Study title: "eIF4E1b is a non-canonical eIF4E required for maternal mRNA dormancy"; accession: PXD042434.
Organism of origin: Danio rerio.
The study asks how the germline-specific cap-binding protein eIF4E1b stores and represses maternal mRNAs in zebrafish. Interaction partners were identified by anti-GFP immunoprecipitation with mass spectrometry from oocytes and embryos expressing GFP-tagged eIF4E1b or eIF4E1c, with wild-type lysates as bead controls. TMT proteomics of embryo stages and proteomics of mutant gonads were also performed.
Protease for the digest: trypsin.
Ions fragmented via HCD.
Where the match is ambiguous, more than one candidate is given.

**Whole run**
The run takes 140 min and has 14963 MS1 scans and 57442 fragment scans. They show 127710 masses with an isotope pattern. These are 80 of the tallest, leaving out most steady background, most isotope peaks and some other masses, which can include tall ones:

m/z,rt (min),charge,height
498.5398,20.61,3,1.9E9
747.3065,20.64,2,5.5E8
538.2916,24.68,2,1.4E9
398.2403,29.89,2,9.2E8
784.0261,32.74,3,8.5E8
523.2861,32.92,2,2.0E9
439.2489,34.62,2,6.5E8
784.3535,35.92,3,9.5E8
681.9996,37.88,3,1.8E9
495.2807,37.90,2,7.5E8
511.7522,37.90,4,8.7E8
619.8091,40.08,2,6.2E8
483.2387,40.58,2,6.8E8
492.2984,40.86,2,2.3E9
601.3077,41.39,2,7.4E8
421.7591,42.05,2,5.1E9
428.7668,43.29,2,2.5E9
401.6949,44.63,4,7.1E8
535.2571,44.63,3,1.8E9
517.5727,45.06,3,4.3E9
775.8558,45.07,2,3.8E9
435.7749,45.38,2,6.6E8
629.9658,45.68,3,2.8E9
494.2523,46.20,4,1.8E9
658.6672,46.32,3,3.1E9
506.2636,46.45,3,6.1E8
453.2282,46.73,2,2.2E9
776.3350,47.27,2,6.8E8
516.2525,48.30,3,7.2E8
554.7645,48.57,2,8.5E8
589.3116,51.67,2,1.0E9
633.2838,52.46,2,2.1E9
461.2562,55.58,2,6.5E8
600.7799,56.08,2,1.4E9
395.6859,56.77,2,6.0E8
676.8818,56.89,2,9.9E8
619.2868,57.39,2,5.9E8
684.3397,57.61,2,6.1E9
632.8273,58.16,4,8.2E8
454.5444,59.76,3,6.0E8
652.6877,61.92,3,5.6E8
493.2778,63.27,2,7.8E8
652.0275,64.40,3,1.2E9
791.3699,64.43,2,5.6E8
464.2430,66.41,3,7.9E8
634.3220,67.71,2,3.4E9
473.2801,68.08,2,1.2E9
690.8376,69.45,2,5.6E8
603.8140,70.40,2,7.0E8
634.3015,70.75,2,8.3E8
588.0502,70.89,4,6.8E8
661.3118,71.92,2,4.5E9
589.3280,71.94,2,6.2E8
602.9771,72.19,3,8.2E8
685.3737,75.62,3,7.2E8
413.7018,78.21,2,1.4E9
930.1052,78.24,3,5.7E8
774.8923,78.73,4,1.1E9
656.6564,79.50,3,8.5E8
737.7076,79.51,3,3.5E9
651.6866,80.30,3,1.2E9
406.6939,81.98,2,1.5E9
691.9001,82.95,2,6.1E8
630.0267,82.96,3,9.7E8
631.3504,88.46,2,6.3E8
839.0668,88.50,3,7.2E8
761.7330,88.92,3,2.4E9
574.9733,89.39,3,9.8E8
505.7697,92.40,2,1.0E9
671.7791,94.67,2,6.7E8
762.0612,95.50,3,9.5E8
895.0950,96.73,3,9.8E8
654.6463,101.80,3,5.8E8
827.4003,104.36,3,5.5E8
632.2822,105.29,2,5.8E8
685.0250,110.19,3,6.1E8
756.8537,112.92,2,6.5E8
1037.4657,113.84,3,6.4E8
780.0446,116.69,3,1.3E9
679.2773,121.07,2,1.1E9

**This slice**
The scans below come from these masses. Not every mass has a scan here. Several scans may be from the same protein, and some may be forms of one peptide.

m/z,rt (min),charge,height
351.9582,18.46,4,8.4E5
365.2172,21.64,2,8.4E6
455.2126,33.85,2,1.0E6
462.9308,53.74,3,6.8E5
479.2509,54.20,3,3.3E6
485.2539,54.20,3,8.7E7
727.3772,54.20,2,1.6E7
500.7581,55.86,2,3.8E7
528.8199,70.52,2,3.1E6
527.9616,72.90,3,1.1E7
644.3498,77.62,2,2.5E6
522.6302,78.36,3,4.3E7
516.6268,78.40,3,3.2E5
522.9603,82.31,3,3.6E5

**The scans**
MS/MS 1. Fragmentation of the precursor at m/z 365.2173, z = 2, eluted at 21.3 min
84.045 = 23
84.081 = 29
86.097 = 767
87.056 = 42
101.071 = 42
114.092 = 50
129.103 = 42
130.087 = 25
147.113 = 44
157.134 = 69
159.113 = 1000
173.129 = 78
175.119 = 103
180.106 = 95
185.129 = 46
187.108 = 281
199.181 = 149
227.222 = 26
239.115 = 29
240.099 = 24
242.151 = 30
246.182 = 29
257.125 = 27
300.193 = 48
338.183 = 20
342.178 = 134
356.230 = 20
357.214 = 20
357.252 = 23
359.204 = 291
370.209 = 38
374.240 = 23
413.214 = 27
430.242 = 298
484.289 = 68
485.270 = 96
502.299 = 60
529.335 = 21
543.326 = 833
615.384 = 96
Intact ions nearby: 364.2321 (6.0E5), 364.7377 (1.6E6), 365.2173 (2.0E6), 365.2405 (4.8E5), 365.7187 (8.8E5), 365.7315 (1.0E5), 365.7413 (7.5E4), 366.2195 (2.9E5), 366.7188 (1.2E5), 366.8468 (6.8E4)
ID: SVLAPSR
Estimated probability: 95%
Also possible: none close
Source protein: Death-associated protein-like 1 homolog (dap1b, Q9I9N0)
Ions assigned: 159.113 (a2), 543.326 (y5), 86.097 (L/I immonium), 430.242 (y4), 359.204 (y3), 187.108 (b2), 342.178 (y3-NH3), 175.119 (y1), 157.134 (int(LA-CO)), 300.193 (b3), 185.129 (int(LA)), 413.214 (y4-NH3)

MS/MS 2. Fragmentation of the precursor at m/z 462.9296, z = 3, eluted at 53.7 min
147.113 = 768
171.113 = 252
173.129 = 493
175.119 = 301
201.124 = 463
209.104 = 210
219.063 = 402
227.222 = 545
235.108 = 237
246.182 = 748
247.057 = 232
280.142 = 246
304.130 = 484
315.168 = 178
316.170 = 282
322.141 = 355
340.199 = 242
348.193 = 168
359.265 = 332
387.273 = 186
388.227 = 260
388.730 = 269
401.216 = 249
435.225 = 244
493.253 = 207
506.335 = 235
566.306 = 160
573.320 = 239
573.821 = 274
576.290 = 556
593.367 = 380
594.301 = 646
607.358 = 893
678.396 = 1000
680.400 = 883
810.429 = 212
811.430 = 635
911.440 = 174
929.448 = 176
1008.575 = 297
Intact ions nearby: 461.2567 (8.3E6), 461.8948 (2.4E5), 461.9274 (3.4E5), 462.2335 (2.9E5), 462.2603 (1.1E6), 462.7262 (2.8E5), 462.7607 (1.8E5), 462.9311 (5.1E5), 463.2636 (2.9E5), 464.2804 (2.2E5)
ID: VAAHGGTLSSFIVK
Estimated probability: 99%
Also possible: none close
Source protein: WD repeat-containing protein 70 isoform X1 (wdr70, A0AC58GL17)
Ions assigned: 680.400 (y6), 147.113 (y1), 246.182 (y2), 594.301 (b7), 576.290 (b7-H2O), 304.130 (int(SSF-H2O)), 593.367 (y5), 322.141 (int(SSF)), 359.265 (y3), 1008.575 (y10), 573.821 (y11++ 13C), 388.730 (y7-NH3++), 171.113 (b2), 280.142 (int(AAH)), 435.225 (int(LSSF)), 573.320 (y11++), 506.335 (y4), 493.253 (b6), 348.193 (int(SFI)), 566.306 (a7)

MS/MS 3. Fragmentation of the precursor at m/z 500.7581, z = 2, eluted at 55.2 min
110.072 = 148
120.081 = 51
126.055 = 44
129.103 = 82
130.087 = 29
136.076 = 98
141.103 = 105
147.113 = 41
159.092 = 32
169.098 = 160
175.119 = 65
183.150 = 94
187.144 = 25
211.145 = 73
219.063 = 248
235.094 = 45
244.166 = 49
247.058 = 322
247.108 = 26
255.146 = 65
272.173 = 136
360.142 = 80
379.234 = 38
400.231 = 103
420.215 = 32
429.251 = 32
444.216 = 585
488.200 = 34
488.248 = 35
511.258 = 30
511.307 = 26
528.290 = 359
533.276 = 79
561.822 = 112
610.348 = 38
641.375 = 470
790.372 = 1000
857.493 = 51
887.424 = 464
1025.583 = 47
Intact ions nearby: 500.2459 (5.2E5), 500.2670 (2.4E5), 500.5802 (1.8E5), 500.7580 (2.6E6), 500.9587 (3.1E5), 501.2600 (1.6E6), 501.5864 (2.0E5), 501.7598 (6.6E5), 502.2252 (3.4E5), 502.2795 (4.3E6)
ID: IPC[+45.9877]IQQPR
Estimated probability: 90%
Also possible: none close
Source protein: Death-associated protein-like 1 homolog (dap1b, Q9I9N0)
Ions assigned: 790.372 (y6), 444.216 (y7++), 641.375 (y5), 887.424 (y7), 528.290 (y4), 247.058 (int(PC[+45.9877])), 219.063 (int(PC[+45.9877]-CO)), 272.173 (y2), 400.231 (y3), 183.150 (a2), 360.142 (b3), 211.145 (b2), 255.146 (y2-NH3), 175.119 (y1), 488.200 (int(PC[+45.9877]IQ))

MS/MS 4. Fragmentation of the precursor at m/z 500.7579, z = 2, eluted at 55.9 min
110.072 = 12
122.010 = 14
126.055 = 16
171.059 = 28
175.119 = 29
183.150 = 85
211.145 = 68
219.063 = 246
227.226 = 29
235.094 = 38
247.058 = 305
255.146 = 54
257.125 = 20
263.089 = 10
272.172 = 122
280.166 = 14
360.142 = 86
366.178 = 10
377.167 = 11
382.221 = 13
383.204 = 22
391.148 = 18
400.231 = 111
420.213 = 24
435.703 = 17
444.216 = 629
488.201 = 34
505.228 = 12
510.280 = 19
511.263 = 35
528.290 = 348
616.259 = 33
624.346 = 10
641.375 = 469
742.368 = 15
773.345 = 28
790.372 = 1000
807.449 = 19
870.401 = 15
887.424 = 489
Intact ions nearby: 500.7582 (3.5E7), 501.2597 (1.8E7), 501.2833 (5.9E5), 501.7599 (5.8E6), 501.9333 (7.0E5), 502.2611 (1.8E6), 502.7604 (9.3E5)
The same precursor as scan 3. Recurring here: scan 3's y1, y2, y3, y4, y5, y6, y7 and y7++.
ID: IPC[+45.9877]IQQPR
Estimated probability: 90%
Also possible: none close
Source protein: Death-associated protein-like 1 homolog (dap1b, Q9I9N0)
Ions assigned: 790.372 (y6), 444.216 (y7++), 887.424 (y7), 641.375 (y5), 528.290 (y4), 247.058 (int(PC[+45.9877])), 219.063 (int(PC[+45.9877]-CO)), 272.172 (y2), 400.231 (y3), 360.142 (b3), 183.150 (a2), 211.145 (b2), 255.146 (y2-NH3), 235.094 (int(C[+45.9877]I-CO)), 511.263 (y4-NH3), 488.201 (int(PC[+45.9877]IQ)), 616.259 (int(PC[+45.9877]IQQ)), 175.119 (y1), 773.345 (y6-NH3), 383.204 (y3-NH3), 257.125 (int(QQ)), 510.280 (y4-H2O), 391.148 (int(C[+45.9877]IQ)), 435.703 (y7-NH3++), 870.401 (y7-NH3), 382.221 (y3-H2O), 263.089 (int(C[+45.9877]I)), 624.346 (y5-NH3)

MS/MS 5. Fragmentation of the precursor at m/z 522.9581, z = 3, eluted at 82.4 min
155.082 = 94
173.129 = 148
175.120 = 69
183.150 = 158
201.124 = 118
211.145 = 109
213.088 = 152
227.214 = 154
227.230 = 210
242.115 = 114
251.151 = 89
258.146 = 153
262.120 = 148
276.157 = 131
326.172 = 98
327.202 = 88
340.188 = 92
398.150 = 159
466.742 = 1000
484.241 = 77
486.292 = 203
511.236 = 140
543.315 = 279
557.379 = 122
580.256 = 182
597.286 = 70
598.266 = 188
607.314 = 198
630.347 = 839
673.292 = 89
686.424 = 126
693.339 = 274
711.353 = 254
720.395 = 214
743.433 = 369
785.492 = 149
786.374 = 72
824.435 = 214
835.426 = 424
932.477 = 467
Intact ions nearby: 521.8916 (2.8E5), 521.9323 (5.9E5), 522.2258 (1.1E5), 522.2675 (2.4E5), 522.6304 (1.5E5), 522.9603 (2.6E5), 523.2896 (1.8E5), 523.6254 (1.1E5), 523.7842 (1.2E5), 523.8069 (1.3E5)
ID: MQ[Deamidated]HLSLLLSGPLEK
Estimated probability: 95%
Also possible: none close
Source protein: Death-associated protein-like 1 homolog (dap1b, Q9I9N0)
Ions assigned: 630.347 (y6), 743.433 (y7), 543.315 (y5), 693.339 (b6-H2O), 711.353 (b6), 824.435 (b7), 486.292 (y4), 598.266 (b5), 580.256 (b5-H2O), 398.150 (b3), 183.150 (int(PL-CO)), 258.146 (y2-H2O), 173.129 (int(LS-CO)), 511.236 (b4), 276.157 (y2), 201.124 (int(LS)), 242.115 (int(SGP)), 211.145 (int(PL)), 155.082 (int(GP)), 340.188 (int(PLE)), 251.151 (int(HL))

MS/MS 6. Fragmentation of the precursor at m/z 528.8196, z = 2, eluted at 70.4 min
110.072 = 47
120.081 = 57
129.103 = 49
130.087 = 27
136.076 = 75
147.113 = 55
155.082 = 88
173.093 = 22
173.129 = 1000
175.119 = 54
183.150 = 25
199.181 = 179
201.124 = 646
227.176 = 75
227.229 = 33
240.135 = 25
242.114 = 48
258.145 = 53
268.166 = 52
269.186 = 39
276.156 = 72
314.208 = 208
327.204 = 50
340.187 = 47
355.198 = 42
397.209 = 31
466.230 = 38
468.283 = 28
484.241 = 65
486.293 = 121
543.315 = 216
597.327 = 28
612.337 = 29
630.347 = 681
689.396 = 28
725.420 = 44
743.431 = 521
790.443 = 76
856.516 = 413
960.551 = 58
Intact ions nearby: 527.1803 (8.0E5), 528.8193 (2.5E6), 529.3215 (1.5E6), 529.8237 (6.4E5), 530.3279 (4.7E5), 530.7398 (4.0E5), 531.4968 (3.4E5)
Compared with scan 5, the neutral mass is about 510.23 Da lighter. Recurring here: scan 5's y2, y4, y5, y6 and y7. Moved by the same mass: scan 5's b6 to 201.124 (b2 here), b7 to 314.208 (b3 here).
ID: SLLLSGPLEK
Estimated probability: 99%
Also possible: none close
Source protein: Death-associated protein-like 1 homolog (dap1b, Q9I9N0)
Ions assigned: 173.129 (a2), 630.347 (y6), 201.124 (b2), 743.431 (y7), 856.516 (y8), 543.315 (y5), 314.208 (b3), 199.181 (int(LL-CO)), 486.293 (y4), 155.082 (int(GP)), 227.176 (int(LL)), 276.156 (y2), 147.113 (y1), 258.145 (y2-H2O), 268.166 (int(GPL)), 129.103 (y1-H2O), 242.114 (int(SGP)), 340.187 (int(PLE)), 725.420 (y7-H2O), 355.198 (int(LSGP)), 397.209 (int(GPLE)), 612.337 (y6-H2O), 468.283 (y4-H2O), 130.087 (y1-NH3)

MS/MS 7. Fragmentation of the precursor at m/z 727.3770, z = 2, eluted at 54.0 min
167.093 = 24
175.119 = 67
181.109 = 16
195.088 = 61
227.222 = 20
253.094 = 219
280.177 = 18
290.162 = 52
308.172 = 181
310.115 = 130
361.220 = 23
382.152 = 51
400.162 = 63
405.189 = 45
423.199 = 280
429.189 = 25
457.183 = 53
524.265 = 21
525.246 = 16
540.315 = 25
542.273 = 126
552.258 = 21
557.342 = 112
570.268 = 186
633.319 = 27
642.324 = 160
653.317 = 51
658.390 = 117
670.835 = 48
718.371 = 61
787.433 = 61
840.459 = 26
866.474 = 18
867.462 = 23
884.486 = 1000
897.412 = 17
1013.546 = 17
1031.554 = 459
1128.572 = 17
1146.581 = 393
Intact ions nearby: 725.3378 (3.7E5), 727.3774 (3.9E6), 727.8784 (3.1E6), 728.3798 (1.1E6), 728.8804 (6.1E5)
ID: LGHDFPETPVSVR
Estimated probability: 99%
Also possible: none close
Source protein: Death-associated protein-like 1 homolog (dap1b, Q9I9N0)
Ions assigned: 884.486 (y8), 1031.554 (y9), 1146.581 (y10), 423.199 (b4), 253.094 (int(HD)), 570.268 (b5), 308.172 (b3), 642.324 (y11++), 310.115 (int(GHD)), 542.273 (a5), 658.390 (y6), 557.342 (y5), 175.119 (y1), 400.162 (int(HDF)), 787.433 (y7), 718.371 (precursor-H2O++), 195.088 (int(GH)), 457.183 (int(GHDF)), 290.162 (b3-H2O), 670.835 (y12++), 405.189 (b4-H2O), 633.319 (y11-H2O++), 540.315 (y5-NH3), 167.093 (int(GH-CO)), 361.220 (y3), 867.462 (y8-NH3), 552.258 (b5-H2O), 280.177 (a3), 866.474 (y8-H2O), 897.412 (b8), 1013.546 (y9-H2O), 1128.572 (y10-H2O)

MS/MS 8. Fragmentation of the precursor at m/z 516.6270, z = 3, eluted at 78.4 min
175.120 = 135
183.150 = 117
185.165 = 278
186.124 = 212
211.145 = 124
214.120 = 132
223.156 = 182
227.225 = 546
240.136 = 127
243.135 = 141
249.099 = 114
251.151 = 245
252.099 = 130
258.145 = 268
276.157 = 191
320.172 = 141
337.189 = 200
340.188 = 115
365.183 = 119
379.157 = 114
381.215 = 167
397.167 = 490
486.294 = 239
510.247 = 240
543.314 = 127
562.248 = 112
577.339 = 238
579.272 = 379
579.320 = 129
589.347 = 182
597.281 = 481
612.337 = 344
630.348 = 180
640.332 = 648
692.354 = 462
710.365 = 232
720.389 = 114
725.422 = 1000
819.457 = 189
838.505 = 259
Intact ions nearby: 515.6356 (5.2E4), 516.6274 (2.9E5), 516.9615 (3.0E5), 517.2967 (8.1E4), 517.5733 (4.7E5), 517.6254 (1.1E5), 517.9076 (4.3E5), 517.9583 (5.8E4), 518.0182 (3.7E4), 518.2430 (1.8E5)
Relative to scan 5, the neutral mass is about 18.99 Da lighter. Shared peaks include that scan's y2, y4 and y5.
ID: MQHLSLLLS[Dehydrated]GPLEK
Estimated probability: 80%
Also possible: none of these [20%]
Source protein: Death-associated protein-like 1 homolog (dap1b, Q9I9N0), if the peptide is right
Ions assigned: 725.422 (y7), 397.167 (b3), 597.281 (b5), 692.354 (b6-H2O), 579.272 (b5-H2O), 612.337 (y6), 258.145 (y2-H2O), 838.505 (y8), 251.151 (int(HL)), 510.247 (b4), 486.294 (y4), 710.365 (b6), 337.189 (int(LS[Dehydrated]GP)), 276.157 (y2), 223.156 (int(HL-CO)), 243.135 (int(LE)), 543.314 (y5), 240.136 (int(LS[Dehydrated]G)), 211.145 (int(PL)), 183.150 (int(PL-CO)), 340.188 (int(PLE)), 379.157 (b3-H2O)

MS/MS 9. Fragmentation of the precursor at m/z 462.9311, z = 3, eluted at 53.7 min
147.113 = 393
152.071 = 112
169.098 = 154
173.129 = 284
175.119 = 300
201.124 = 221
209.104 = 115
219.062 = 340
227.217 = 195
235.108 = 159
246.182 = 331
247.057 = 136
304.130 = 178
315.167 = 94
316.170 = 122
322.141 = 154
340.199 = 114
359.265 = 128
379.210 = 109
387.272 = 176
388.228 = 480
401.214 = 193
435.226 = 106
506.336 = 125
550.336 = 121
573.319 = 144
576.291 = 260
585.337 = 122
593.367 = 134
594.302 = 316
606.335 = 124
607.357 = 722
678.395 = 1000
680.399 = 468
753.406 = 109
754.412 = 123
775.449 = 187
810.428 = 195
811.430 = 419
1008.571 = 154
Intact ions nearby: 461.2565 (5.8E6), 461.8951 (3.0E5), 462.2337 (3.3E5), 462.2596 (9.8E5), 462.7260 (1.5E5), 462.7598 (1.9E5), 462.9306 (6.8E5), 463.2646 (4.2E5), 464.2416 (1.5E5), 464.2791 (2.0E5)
The same precursor as scan 2 and at about the same time. Shared peaks include scan 2's y1, y2, y3, y4, y5, y6, y10 and y11++.
ID: VAAHGGTLSSFIVK
Estimated probability: 99%
Also possible: none close
Source protein: WD repeat-containing protein 70 isoform X1 (wdr70, A0AC58GL17)
Ions assigned: 680.399 (y6), 147.113 (y1), 246.182 (y2), 594.302 (b7), 576.291 (b7-H2O), 304.130 (int(SSF-H2O)), 322.141 (int(SSF)), 1008.571 (y10), 573.319 (y11++), 593.367 (y5), 359.265 (y3), 506.336 (y4), 379.210 (b4), 435.226 (int(LSSF))

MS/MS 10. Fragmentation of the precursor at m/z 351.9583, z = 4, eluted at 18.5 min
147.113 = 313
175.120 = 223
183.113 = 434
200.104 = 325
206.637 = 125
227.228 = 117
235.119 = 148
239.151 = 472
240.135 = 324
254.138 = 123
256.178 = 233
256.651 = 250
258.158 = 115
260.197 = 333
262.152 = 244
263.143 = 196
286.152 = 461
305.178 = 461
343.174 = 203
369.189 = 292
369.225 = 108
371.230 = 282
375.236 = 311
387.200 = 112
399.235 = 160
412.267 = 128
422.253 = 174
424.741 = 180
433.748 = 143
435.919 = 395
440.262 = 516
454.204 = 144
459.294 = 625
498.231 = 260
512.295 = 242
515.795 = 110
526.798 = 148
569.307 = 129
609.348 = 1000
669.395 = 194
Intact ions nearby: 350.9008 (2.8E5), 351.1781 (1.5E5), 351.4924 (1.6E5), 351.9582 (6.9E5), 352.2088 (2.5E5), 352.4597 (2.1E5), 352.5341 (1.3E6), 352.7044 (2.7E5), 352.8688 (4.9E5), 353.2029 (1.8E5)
ID: VRPSVEKPHISR
Estimated probability: 99%
Also possible: none close
Source protein: Death-associated protein-like 1 homolog (dap1b, Q9I9N0)
Ions assigned: 609.348 (y5), 440.262 (b4), 239.151 (b2-NH3), 305.178 (y5++), 435.919 (y11+++), 375.236 (y3), 256.651 (y4++), 262.152 (y2), 512.295 (y4), 256.178 (b2), 175.120 (y1), 424.741 (y7-H2O++), 422.253 (b4-H2O), 526.798 (y9++), 235.119 (int(PH)), 433.748 (y7++), 412.267 (a4), 515.795 (b9++), 369.225 (y6++)

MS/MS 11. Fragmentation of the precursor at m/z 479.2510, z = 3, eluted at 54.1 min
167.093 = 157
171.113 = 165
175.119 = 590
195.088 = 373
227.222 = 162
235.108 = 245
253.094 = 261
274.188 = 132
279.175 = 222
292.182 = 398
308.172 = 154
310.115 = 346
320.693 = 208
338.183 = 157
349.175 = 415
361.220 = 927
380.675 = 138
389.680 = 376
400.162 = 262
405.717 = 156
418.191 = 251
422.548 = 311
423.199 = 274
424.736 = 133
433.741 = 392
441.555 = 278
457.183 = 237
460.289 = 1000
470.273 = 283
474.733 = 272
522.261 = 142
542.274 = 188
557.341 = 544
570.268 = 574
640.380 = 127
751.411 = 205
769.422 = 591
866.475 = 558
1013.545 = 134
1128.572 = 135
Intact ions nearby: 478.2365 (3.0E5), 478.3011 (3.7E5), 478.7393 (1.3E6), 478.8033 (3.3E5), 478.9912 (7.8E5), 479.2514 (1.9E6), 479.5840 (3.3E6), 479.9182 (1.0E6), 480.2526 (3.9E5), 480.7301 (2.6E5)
Relative to scan 7, the neutral mass is about 18.01 Da lighter. Recurring here: that scan's b3, b4, b5, y1, y3 and y5. Moved by the same mass: that scan's y6 to 640.380, y7 to 769.422, y8 to 866.475, y9 to 1013.545, y10 to 1128.572.
ID: LGHDFPET[Dehydrated]PVSVR
Estimated probability: 85%
Also possible: none of these [15%]
Source protein: Death-associated protein-like 1 homolog (dap1b, Q9I9N0)
Ions assigned: 460.289 (y4), 361.220 (y3), 769.422 (y7), 175.119 (y1), 570.268 (b5), 866.475 (y8), 557.341 (y5), 433.741 (y8++), 389.680 (b7-H2O++), 195.088 (int(GH)), 310.115 (int(GHD)), 422.548 (y11+++), 441.555 (y12+++), 423.199 (b4), 400.162 (int(HDF)), 253.094 (int(HD)), 457.183 (int(GHDF)), 279.175 (y5++), 320.693 (y6++), 751.411 (y7-H2O), 542.274 (a5), 171.113 (b2), 167.093 (int(GH-CO)), 308.172 (b3), 1128.572 (y10), 1013.545 (y9), 424.736 (y8-H2O++), 274.188 (y2), 640.380 (y6)

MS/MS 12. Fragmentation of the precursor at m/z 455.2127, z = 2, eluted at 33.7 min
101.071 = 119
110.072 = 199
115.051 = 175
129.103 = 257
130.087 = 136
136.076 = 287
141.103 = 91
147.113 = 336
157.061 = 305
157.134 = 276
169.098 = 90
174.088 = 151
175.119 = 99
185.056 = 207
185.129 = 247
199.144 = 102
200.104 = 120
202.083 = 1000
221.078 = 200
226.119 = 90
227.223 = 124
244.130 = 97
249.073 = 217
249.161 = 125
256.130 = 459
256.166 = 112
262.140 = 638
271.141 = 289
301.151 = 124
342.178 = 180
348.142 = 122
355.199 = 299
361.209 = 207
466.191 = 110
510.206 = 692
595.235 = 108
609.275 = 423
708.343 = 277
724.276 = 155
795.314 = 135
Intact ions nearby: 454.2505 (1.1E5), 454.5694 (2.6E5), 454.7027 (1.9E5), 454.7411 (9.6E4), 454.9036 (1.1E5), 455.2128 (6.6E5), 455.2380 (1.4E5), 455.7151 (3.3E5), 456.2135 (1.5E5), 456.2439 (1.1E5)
ID: SNVVC[+45.9877]VDK
Estimated probability: 90%
Also possible: none close
Source protein: Si:ch211-286o17.1 (si:ch211-286o17.1, A0A0R4IT40)
Ions assigned: 202.083 (b2), 510.206 (y4), 262.140 (y2), 609.275 (y5), 147.113 (y1), 708.343 (y6), 129.103 (y1-H2O), 249.073 (int(VC[+45.9877])), 361.209 (y3), 185.056 (b2-NH3), 221.078 (int(VC[+45.9877]-CO)), 174.088 (a2), 130.087 (y1-NH3), 301.151 (b3), 348.142 (int(VVC[+45.9877])), 199.144 (int(VV)), 244.130 (y2-H2O)

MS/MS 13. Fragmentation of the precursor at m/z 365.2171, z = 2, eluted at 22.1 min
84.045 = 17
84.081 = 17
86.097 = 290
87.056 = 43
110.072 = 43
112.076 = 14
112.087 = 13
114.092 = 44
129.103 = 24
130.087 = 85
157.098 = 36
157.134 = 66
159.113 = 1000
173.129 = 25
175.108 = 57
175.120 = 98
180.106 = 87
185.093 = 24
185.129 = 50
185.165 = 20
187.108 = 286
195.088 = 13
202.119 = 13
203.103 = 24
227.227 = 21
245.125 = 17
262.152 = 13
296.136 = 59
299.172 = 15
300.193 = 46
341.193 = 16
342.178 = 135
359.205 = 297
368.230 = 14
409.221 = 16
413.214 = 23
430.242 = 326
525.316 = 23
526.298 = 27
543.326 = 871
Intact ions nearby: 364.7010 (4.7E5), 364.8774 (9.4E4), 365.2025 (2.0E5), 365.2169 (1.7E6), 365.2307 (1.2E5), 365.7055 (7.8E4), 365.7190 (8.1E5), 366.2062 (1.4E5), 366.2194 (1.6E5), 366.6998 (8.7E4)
The same precursor as scan 1. The peaks in common include that scan's b2, b3, y1, y3, y4 and y5.
ID: SVLAPSR
Estimated probability: 99%
Also possible: none close
Source protein: Death-associated protein-like 1 homolog (dap1b, Q9I9N0)
Ions assigned: 159.113 (a2), 543.326 (y5), 430.242 (y4), 359.205 (y3), 86.097 (L/I immonium), 187.108 (b2), 342.178 (y3-NH3), 175.120 (y1), 157.134 (int(LA-CO)), 185.129 (int(LA)), 300.193 (b3), 157.098 (int(PS-CO)), 526.298 (y5-NH3), 185.093 (int(PS)), 525.316 (y5-H2O), 413.214 (y4-NH3), 245.125 (y2-NH3), 341.193 (y3-H2O), 262.152 (y2), 112.087 (R-NH3 immonium)

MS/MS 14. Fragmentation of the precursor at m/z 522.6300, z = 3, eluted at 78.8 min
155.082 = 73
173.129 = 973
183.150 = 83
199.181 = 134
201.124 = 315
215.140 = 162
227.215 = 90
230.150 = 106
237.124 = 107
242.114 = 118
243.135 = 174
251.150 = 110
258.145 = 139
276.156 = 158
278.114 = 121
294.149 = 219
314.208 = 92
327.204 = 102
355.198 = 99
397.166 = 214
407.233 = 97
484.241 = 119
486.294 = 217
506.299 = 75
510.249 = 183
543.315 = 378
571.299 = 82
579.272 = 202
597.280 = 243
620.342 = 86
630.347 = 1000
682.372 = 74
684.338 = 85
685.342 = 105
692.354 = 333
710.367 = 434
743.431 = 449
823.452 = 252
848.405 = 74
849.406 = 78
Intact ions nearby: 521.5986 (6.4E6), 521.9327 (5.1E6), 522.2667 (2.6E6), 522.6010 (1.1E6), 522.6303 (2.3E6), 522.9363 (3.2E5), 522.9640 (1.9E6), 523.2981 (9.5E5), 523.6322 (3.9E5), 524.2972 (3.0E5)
Relative to scan 5, the neutral mass is about 0.98 Da lighter. Shared peaks include scan 5's y2, y4, y5, y6 and y7. Moved by the same mass: scan 5's b3 to 397.166, b4 to 510.249, b5 to 597.280, b6 to 710.367, b7 to 823.452.
ID: MQHLSLLLSGPLEK
Estimated probability: 99%
Also possible: none close
Source protein: Death-associated protein-like 1 homolog (dap1b, Q9I9N0)
Ions assigned: 630.347 (y6), 173.129 (int(LS-CO)), 743.431 (y7), 710.367 (b6), 543.315 (y5), 692.354 (b6-H2O), 201.124 (int(LS)), 823.452 (b7), 597.280 (b5), 486.294 (y4), 397.166 (b3), 579.272 (b5-H2O), 510.249 (b4), 243.135 (int(LE)), 215.140 (int(LE-CO)), 276.156 (y2), 258.145 (y2-H2O), 242.114 (int(SGP)), 251.150 (int(HL)), 355.198 (int(LSGP)), 314.208 (int(LSL)), 682.372 (a6), 155.082 (int(GP))

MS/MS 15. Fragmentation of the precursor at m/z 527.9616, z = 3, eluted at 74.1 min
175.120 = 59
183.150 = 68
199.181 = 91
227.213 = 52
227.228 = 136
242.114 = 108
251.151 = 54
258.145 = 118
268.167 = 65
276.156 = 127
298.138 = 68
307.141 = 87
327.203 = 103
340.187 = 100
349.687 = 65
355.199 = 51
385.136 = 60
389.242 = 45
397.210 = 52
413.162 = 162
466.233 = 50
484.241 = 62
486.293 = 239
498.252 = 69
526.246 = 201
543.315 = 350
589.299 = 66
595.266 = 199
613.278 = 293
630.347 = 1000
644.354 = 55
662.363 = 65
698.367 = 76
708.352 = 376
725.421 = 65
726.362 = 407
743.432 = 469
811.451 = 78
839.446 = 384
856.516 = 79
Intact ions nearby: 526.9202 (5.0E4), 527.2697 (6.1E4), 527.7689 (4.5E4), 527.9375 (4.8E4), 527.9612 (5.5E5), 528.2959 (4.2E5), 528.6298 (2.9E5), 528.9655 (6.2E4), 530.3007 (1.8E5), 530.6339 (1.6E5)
Relative to scan 14, the neutral mass is about 15.99 Da heavier. Shared peaks include scan 14's y2, y4, y5, y6 and y7. Moved by the same mass: that scan's b3 to 413.162, b4 to 526.246, b5 to 613.278, b6 to 726.362, b7 to 839.446.
ID: M[Oxidation]QHLSLLLSGPLEK
Estimated probability: 99%
Also possible: none close
Source protein: Death-associated protein-like 1 homolog (dap1b, Q9I9N0)
Ions assigned: 630.347 (y6), 743.432 (y7), 726.362 (b6), 839.446 (b7), 708.352 (b6-H2O), 543.315 (y5), 613.278 (b5), 486.293 (y4), 526.246 (b4), 595.266 (b5-H2O), 413.162 (b3), 276.156 (y2), 258.145 (y2-H2O), 242.114 (int(SGP)), 340.187 (int(PLE)), 307.141 (b5++), 856.516 (y8), 811.451 (a7), 698.367 (a6), 498.252 (a4), 298.138 (b5-H2O++), 662.363 (b6-CH4SO), 725.421 (y7-H2O), 268.167 (int(GPL)), 251.151 (int(HL)), 397.210 (int(GPLE)), 355.199 (int(LSGP)), 389.242 (y3)

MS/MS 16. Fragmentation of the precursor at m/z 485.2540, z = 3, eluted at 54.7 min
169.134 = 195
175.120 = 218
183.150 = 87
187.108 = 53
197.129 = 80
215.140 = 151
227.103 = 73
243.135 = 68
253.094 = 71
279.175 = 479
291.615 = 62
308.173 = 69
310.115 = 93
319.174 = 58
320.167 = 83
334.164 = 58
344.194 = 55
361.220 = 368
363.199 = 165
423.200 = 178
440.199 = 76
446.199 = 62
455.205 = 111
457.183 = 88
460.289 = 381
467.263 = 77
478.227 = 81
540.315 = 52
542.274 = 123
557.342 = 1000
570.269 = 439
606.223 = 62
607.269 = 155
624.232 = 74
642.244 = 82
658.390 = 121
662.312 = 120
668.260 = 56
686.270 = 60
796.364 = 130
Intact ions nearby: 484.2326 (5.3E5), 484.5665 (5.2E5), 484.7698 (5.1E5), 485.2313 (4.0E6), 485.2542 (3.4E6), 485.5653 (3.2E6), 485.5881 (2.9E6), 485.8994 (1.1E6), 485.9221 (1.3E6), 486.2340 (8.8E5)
The same neutral mass as scan 7, in a different charge state. Shared peaks include that scan's b3, b4, b5, y1, y3, y5 and y6.
ID: LGHDFPETPVSVR
Estimated probability: 99%
Also possible: none close
Source protein: Death-associated protein-like 1 homolog (dap1b, Q9I9N0)
Ions assigned: 557.342 (y5), 279.175 (y5++), 570.269 (b5), 460.289 (y4), 361.220 (y3), 175.120 (y1), 169.134 (int(PV-CO)), 423.200 (b4), 796.364 (b7), 542.274 (a5), 658.390 (y6), 310.115 (int(GHD)), 457.183 (int(GHDF)), 197.129 (int(PV)), 227.103 (int(PE)), 253.094 (int(HD)), 308.173 (b3), 334.164 (b6++), 344.194 (y3-NH3), 187.108 (int(VS)), 540.315 (y5-NH3)

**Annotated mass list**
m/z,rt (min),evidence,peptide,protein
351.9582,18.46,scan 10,VRPSVEKPHISR,dap1b
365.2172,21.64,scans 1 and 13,SVLAPSR,dap1b
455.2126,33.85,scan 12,SNVVC[+45.9877]VDK,si:ch211-286o17.1
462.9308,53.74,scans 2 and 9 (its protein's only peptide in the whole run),VAAHGGTLSSFIVK,wdr70 (rests on one peptide)
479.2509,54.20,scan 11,LGHDFPET[Dehydrated]PVSVR,dap1b
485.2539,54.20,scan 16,LGHDFPETPVSVR,dap1b
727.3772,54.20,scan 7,LGHDFPETPVSVR,dap1b
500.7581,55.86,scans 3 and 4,IPC[+45.9877]IQQPR,dap1b
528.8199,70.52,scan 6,SLLLSGPLEK,dap1b
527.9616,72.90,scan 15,M[Oxidation]QHLSLLLSGPLEK,dap1b
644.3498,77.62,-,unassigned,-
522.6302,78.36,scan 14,MQHLSLLLSGPLEK,dap1b
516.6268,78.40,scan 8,MQHLSLLLS[Dehydrated]GPLEK (uncertain),"dap1b, if the peptide is right"
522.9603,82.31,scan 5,MQ[Deamidated]HLSLLLSGPLEK,dap1b

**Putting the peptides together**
- Scans 1, 3, 4, 5, 6, 7, 10, 11, 13, 14, 15 and 16: 6 peptides of Death-associated protein-like 1 homolog (dap1b, Q9I9N0). These scans cover residues 51-84 and 88-107 of its 109 residues. Scan 8 may belong here too.